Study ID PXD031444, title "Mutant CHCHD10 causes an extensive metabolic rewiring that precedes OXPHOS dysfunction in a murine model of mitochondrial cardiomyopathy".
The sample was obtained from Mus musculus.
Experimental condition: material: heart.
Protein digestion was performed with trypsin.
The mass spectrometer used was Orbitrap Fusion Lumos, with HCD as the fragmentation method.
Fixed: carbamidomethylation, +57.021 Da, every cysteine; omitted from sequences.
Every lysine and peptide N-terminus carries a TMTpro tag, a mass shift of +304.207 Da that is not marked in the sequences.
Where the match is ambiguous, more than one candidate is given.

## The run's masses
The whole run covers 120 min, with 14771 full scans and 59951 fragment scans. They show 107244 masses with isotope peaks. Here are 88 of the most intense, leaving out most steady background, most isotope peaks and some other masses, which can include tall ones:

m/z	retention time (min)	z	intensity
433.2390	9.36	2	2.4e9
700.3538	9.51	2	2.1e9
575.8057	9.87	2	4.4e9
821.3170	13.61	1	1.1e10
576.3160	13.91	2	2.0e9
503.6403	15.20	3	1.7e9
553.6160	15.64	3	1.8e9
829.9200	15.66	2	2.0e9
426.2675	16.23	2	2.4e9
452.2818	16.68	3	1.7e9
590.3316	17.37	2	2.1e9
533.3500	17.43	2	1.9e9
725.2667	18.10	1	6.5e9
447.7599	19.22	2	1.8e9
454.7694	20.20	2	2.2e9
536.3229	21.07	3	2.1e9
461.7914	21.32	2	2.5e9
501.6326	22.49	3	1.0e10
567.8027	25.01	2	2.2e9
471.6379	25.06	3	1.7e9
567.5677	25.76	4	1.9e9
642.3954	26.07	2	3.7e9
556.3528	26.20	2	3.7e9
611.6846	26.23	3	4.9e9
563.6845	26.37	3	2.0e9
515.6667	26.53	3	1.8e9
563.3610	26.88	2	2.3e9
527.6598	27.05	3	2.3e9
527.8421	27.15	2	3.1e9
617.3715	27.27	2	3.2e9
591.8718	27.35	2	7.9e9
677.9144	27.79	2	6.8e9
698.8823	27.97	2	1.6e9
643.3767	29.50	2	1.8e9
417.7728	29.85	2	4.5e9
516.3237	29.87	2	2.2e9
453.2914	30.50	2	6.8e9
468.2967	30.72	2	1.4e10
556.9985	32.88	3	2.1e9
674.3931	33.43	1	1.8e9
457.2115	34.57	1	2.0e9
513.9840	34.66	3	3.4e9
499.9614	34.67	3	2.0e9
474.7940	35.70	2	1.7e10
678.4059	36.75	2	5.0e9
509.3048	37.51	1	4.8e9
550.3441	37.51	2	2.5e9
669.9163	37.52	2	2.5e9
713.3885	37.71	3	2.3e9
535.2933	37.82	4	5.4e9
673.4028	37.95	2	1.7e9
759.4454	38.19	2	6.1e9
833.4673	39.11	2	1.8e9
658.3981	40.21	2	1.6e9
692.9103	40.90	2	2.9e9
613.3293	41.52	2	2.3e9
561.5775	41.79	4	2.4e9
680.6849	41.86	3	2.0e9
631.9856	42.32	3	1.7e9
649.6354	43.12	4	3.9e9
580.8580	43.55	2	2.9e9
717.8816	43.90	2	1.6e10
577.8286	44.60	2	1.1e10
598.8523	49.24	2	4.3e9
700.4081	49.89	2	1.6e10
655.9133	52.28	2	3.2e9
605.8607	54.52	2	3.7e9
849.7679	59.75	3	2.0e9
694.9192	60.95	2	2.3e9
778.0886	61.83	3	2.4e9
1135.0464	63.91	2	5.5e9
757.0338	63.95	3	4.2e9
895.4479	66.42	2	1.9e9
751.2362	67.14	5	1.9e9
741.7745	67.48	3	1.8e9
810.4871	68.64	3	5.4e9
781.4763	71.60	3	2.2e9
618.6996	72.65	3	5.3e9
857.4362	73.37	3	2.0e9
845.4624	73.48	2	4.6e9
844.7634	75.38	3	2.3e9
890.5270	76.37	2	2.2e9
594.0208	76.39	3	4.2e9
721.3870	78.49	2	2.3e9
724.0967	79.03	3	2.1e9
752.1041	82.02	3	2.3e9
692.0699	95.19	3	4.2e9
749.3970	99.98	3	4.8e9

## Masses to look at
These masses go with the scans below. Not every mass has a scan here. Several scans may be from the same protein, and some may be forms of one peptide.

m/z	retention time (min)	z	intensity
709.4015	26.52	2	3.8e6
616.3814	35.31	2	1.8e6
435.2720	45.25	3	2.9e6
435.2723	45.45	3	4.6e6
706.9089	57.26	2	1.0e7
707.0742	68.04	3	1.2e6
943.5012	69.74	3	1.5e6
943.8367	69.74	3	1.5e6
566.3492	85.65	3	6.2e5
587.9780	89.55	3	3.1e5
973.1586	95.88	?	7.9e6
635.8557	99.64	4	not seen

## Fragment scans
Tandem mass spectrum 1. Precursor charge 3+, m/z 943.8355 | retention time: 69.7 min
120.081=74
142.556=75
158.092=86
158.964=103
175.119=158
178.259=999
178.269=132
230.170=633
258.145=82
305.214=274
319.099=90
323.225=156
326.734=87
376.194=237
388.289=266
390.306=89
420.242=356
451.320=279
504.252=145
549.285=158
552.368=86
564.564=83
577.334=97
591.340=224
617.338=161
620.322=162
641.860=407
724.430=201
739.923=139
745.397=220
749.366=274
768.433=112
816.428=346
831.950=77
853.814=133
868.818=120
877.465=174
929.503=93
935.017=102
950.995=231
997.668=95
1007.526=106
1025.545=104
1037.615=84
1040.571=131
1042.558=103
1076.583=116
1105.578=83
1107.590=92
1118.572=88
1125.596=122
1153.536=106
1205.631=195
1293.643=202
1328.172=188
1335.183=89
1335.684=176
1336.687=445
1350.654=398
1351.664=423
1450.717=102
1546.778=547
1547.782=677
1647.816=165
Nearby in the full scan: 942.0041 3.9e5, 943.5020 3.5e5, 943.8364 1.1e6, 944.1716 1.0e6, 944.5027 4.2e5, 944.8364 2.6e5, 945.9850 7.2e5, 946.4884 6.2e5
Sequence: DEAEKTPVGGCFLAQLQSGGR picked at isotope +1
ID confidence: firm, 99%
Source protein: Integrin alpha-IIb (Itga2b, Q9QUM0)
Fragment ions: {"y1": 175.119, "y4": 376.194, "y5": 504.252, "y6": 617.338, "y7": 745.397, "y8": 816.428, "y10": 1076.583, "y12": 1293.643, "y13": 1350.654, "y15": 1546.778, "y16": 1647.816, "y17^2": 1040.571, "b1": 420.242, "b2": 549.285, "b3": 620.322, "b4": 749.366, "b5^2": 591.340, "b6^2": 641.860, "b8^2": 739.923, "b9^2": 768.433, "b14^2": 1042.558, "y1-NH3": 158.092, "immonium F": 120.081, "tag ion": 305.214, "y13 M+1": 1351.664, "y15 M+1": 1547.782}

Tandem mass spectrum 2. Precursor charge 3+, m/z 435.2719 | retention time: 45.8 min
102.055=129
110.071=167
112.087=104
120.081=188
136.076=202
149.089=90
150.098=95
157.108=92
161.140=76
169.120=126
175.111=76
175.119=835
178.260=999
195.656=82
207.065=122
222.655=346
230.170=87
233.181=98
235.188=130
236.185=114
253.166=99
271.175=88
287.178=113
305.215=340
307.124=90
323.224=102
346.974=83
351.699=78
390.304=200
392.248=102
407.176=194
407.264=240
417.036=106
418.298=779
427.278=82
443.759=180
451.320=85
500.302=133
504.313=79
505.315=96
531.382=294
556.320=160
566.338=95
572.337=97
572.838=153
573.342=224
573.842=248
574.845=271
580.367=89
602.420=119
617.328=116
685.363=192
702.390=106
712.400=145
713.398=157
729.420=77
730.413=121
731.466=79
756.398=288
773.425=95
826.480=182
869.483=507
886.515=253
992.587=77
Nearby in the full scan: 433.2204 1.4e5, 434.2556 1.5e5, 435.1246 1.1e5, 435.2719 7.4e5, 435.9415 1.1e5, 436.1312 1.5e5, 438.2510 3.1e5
Sequence: LLAEERLR
ID confidence: fair, 65%
Next best: LLEAERLR (speculative, 10%); something else (speculative, 25%)
Two adjacent residues could be the other way round.
Fragment ions (top candidate): {"y1": 175.119, "y3^2": 222.655, "y4": 573.342, "y4^2": 287.178, "y5": 702.390, "y5^2": 351.699, "y6": 773.425, "y7": 886.515, "y7^2": 443.759, "b1": 418.298, "b2": 531.382, "b3": 602.420, "b4": 731.466, "y1-H2O": 157.108, "y2-NH3": 271.175, "y3-NH3": 427.278, "y4-NH3": 556.320, "y5-NH3": 685.363, "y6-NH3": 756.398, "y7-NH3": 869.483, "a1": 390.304, "immonium E": 102.055, "immonium R-NH3": 112.087, "tag ion": 305.215}

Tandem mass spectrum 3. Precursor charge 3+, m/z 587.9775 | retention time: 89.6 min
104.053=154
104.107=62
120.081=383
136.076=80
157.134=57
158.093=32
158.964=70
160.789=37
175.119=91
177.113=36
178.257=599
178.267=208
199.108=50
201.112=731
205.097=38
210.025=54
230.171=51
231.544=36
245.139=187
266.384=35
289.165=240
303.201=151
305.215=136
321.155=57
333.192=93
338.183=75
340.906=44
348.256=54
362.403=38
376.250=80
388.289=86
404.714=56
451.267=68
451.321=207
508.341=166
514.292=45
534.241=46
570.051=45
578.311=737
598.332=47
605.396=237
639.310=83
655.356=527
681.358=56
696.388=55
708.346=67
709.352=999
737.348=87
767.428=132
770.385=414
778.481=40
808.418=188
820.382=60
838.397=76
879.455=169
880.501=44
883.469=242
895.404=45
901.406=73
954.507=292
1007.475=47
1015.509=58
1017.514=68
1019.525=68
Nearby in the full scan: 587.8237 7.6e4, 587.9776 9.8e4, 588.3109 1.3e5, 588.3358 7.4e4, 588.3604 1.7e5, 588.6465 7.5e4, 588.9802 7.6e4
Sequence: SADMVALDGFLYR
ID confidence: firm, 99%
Source protein: Kelch repeat and BTB domain-containing protein 11 (Kbtbd11, Q8BNW9)
Fragment ions: {"y1": 175.119, "y2": 338.183, "y3": 451.267, "y4": 598.332, "y5": 655.356, "y6": 770.385, "y7": 883.469, "y8": 954.507, "b3": 578.311, "b4": 709.352, "b5": 808.418, "b6": 879.455, "y1-NH3": 158.093, "y2-NH3": 321.155, "a4": 681.358, "internal GF": 205.097, "immonium M": 104.053, "immonium F": 120.081, "immonium Y": 136.076, "tag ion": 305.215}

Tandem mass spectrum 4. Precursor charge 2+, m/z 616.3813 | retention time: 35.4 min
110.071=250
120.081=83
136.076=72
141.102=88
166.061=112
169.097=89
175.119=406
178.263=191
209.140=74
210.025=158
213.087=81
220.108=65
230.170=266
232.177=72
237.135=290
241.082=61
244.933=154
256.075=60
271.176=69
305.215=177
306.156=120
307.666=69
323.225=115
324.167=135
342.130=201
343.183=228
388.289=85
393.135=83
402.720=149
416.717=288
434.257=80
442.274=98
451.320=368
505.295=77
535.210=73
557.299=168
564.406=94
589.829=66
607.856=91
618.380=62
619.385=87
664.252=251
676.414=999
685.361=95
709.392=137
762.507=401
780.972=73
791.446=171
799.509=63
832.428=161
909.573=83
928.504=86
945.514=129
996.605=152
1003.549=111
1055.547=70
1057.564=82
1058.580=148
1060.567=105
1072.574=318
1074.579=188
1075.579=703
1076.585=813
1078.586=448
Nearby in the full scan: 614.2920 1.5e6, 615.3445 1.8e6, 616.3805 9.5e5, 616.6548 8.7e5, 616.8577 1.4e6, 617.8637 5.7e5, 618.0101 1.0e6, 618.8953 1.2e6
Sequence: none found
Several fragments fit a peptide of similar m/z: HDGAFLIR (2+), giving y1 175.119, b2 557.299, y6 676.414, b4 685.361, y7 791.446, b5 832.428, b6 945.514

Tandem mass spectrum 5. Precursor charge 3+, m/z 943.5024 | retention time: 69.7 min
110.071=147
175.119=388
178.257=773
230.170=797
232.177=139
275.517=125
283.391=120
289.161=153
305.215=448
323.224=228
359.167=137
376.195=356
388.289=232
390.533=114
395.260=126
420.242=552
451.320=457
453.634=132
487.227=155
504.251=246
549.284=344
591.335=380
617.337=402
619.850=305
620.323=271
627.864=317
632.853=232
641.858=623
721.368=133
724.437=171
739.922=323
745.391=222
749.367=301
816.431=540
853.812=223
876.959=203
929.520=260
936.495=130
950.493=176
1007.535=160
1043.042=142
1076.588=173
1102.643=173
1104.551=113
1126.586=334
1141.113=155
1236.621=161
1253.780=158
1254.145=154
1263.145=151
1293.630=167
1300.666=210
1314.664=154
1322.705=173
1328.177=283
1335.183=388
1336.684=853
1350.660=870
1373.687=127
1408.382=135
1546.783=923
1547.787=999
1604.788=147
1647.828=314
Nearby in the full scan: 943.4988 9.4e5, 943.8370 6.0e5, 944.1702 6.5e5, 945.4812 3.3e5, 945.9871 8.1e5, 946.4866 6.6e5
Sequence: DEAEKTPVGGCFLAQLQSGGR
ID confidence: firm, 99%
Source protein: Integrin alpha-IIb (Itga2b, Q9QUM0)
Fragment ions: {"y1": 175.119, "y3": 289.161, "y4": 376.195, "y5": 504.251, "y6": 617.337, "y7": 745.391, "y8": 816.431, "y9": 929.520, "y10": 1076.588, "y11": 1236.621, "y12": 1293.630, "y13": 1350.660, "y15": 1546.783, "y16": 1647.828, "b1": 420.242, "b2": 549.284, "b3": 620.323, "b4": 749.367, "b5^2": 591.335, "b6^2": 641.858, "b8^2": 739.922, "b11^2": 876.959, "b12^2": 950.493, "y4-NH3": 359.167, "y5-NH3": 487.227, "b6-H2O^2": 632.853, "a4": 721.368, "tag ion": 305.215, "y15 M+1": 1547.787}

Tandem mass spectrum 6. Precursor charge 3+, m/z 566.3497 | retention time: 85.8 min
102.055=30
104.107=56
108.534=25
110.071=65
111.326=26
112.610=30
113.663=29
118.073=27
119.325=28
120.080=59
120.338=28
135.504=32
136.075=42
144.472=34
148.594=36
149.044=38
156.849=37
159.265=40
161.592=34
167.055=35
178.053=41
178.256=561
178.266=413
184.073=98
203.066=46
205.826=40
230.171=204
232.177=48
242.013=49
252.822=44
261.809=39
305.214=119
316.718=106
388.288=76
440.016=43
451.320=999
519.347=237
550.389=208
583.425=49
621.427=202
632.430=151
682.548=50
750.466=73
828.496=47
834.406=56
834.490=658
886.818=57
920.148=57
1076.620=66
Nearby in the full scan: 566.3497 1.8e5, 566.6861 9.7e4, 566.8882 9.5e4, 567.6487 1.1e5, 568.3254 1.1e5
Sequence: TLISDIEAVK
ID confidence: firm, 99%
Source protein: Tetraspanin-14 (Tspan14, Q8QZY6)
Fragment ions: {"y1": 451.320, "y2": 550.389, "y3": 621.427, "y4": 750.466, "b2": 519.347, "b3": 632.430, "b5": 834.490, "b7": 1076.620, "internal SD": 203.066, "immonium E": 102.055, "tag ion": 305.214}

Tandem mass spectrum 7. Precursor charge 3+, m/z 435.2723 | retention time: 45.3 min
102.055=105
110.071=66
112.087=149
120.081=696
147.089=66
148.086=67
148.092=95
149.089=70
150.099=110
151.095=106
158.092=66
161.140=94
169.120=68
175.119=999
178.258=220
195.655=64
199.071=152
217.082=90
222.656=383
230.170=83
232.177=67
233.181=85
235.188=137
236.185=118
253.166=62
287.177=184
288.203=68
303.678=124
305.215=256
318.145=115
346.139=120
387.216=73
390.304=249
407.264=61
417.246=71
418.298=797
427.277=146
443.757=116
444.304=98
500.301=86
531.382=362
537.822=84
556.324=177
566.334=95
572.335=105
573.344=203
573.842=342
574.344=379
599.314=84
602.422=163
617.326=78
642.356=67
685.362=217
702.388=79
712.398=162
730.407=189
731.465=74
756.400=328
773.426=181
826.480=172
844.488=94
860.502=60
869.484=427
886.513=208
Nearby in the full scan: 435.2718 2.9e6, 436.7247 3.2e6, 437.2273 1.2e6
Sequence: LLAEERLR
ID confidence: tentative, 60%
Next best: LLEAERLR (speculative, 15%); something else (speculative, 25%)
Two adjacent residues could be the other way round.
Fragment ions (top candidate): {"y1": 175.119, "y2": 288.203, "y3": 444.304, "y3^2": 222.656, "y4": 573.344, "y4^2": 287.177, "y5": 702.388, "y6": 773.426, "y6^2": 387.216, "y7": 886.513, "y7^2": 443.757, "b1": 418.298, "b2": 531.382, "b3": 602.422, "b4": 731.465, "b5": 860.502, "y1-NH3": 158.092, "y3-NH3": 427.277, "y4-NH3": 556.324, "y5-NH3": 685.362, "y6-NH3": 756.400, "y7-NH3": 869.484, "a1": 390.304, "immonium E": 102.055, "immonium R-NH3": 112.087, "tag ion": 305.215}

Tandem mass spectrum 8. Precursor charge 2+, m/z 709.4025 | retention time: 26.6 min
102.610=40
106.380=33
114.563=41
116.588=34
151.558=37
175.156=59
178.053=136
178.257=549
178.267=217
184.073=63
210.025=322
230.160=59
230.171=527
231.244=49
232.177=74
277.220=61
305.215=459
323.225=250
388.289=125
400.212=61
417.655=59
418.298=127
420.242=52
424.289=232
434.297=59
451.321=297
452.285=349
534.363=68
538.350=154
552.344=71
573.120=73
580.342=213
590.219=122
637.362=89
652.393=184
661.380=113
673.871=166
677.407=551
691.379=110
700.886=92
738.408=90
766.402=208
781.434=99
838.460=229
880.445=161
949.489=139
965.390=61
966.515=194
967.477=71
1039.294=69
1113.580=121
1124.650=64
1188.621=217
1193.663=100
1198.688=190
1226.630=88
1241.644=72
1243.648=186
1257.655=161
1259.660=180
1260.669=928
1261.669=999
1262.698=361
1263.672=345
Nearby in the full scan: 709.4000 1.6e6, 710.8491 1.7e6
Sequence: FQGENSK
ID confidence: firm, 99%
Source protein: Coiled-coil domain-containing protein 124 (Ccdc124, Q9D8X2)
Fragment ions: {"y1": 451.321, "y2": 538.350, "y3": 652.393, "y4": 781.434, "y5": 838.460, "y6": 966.515, "b1": 452.285, "b2": 580.342, "b3": 637.362, "b4": 766.402, "b5": 880.445, "b6": 967.477, "y1-NH3": 434.297, "y6-NH3": 949.489, "a1": 424.289, "a2": 552.344, "a4": 738.408, "p-NH3^2": 700.886, "tag ion": 305.215}

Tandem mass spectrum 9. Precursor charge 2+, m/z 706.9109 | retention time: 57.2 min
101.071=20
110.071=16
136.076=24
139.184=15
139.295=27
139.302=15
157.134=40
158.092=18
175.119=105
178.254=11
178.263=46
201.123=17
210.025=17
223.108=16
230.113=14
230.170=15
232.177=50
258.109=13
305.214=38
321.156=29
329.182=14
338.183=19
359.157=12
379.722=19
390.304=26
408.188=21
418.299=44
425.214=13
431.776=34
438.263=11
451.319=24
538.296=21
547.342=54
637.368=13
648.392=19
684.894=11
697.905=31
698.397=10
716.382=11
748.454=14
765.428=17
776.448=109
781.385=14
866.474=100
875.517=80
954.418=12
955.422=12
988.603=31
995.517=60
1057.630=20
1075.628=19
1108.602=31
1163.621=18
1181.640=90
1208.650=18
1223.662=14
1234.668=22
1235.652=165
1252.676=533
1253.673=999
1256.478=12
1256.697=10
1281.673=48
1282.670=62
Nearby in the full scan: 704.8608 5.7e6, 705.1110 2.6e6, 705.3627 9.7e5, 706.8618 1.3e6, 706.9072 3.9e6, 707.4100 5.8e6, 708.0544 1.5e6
Sequence: LETQVLSYR
ID confidence: firm, 99%
Source protein: Alpha-1B-glycoprotein (A1bg, Q19LI2)
Fragment ions: {"y1": 175.119, "y2": 338.183, "y3": 425.214, "y4": 538.296, "y5": 637.368, "y6": 765.428, "y7": 866.474, "y8": 995.517, "b1": 418.299, "b2": 547.342, "b3": 648.392, "b4": 776.448, "b5": 875.517, "b6": 988.603, "b7": 1075.628, "y1-NH3": 158.092, "y2-NH3": 321.156, "y3-NH3": 408.188, "b7-H2O": 1057.630, "a1": 390.304, "a4": 748.454, "p-H2O^2": 697.905, "p-NH3^2": 698.397, "internal TQV": 329.182, "internal ETQ": 359.157, "immonium Q": 101.071, "immonium Y": 136.076, "tag ion": 305.214}

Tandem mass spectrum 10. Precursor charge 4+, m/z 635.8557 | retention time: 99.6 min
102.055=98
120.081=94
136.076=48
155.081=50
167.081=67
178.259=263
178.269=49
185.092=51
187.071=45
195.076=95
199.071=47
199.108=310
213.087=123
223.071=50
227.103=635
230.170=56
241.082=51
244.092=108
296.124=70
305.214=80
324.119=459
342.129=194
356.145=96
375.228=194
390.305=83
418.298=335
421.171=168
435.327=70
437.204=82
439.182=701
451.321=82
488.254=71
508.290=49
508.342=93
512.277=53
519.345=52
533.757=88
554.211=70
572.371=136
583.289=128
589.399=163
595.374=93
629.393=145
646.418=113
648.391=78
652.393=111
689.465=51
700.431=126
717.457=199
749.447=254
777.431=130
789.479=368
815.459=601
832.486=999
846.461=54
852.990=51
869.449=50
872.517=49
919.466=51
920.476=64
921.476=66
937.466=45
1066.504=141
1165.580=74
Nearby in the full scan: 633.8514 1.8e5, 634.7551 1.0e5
Sequence: TIEECEVILMVGLPGSGK
ID confidence: good, 90%
Source protein: Heterogeneous nuclear ribonucleoprotein U-like protein 2 (Hnrnpul2, Q00PI9)
Fragment ions: {"y1": 451.321, "y2": 508.342, "y3": 595.374, "y4": 652.393, "y5": 749.447, "y5^2": 375.228, "b2": 519.345, "b3": 648.391, "b4": 777.431, "b5": 937.466, "b6": 1066.504, "b7": 1165.580, "immonium E": 102.055, "tag ion": 305.214}

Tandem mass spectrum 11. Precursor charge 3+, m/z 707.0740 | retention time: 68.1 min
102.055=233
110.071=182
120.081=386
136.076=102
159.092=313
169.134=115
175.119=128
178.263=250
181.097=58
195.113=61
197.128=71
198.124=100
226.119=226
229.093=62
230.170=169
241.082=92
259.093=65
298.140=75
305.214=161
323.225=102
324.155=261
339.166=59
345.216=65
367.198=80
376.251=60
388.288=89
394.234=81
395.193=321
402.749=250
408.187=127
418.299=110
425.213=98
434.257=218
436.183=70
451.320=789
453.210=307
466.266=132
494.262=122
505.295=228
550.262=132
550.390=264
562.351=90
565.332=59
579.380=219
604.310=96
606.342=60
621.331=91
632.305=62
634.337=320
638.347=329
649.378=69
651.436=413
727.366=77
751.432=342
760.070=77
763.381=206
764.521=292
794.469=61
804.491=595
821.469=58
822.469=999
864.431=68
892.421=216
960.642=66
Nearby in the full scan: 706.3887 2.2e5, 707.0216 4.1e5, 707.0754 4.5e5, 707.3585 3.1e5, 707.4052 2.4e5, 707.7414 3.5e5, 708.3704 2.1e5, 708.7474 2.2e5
Sequence: AFDLAPPEAVPQQK
ID confidence: firm, 99%
Source protein: Phosphopentomutase (Pgm2, Q7TSV4)
Fragment ions: {"y1": 451.320, "y2": 579.380, "y4": 804.491, "y4^2": 402.749, "y9^2": 649.378, "b1": 376.251, "b3": 638.347, "b4": 751.432, "b5": 822.469, "y2-NH3": 562.351, "y4-NH3^2": 394.234, "internal PEA": 298.140, "internal PPE": 324.155, "internal APPE": 395.193, "internal PPEAV": 494.262, "immonium E": 102.055, "immonium F": 120.081, "tag ion": 305.214}

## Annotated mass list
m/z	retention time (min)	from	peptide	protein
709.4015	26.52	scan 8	FQGENSK	Ccdc124
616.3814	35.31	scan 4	unassigned	-
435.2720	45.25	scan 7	LLAEERLR (uncertain)	-
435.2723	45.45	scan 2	LLAEERLR (uncertain)	-
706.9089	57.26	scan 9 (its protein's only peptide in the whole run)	LETQVLSYR	A1bg (rests on one peptide)
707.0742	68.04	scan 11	AFDLAPPEAVPQQK	Pgm2
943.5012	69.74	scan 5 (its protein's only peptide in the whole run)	DEAEKTPVGGCFLAQLQSGGR	Itga2b (rests on one peptide)
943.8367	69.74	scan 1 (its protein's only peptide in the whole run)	DEAEKTPVGGCFLAQLQSGGR picked at isotope +1	Itga2b (rests on one peptide)
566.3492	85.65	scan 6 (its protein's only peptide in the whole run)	TLISDIEAVK	Tspan14 (rests on one peptide)
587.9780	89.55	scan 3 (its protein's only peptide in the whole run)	SADMVALDGFLYR	Kbtbd11 (rests on one peptide)
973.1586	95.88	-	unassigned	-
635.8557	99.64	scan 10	TIEECEVILMVGLPGSGK	Hnrnpul2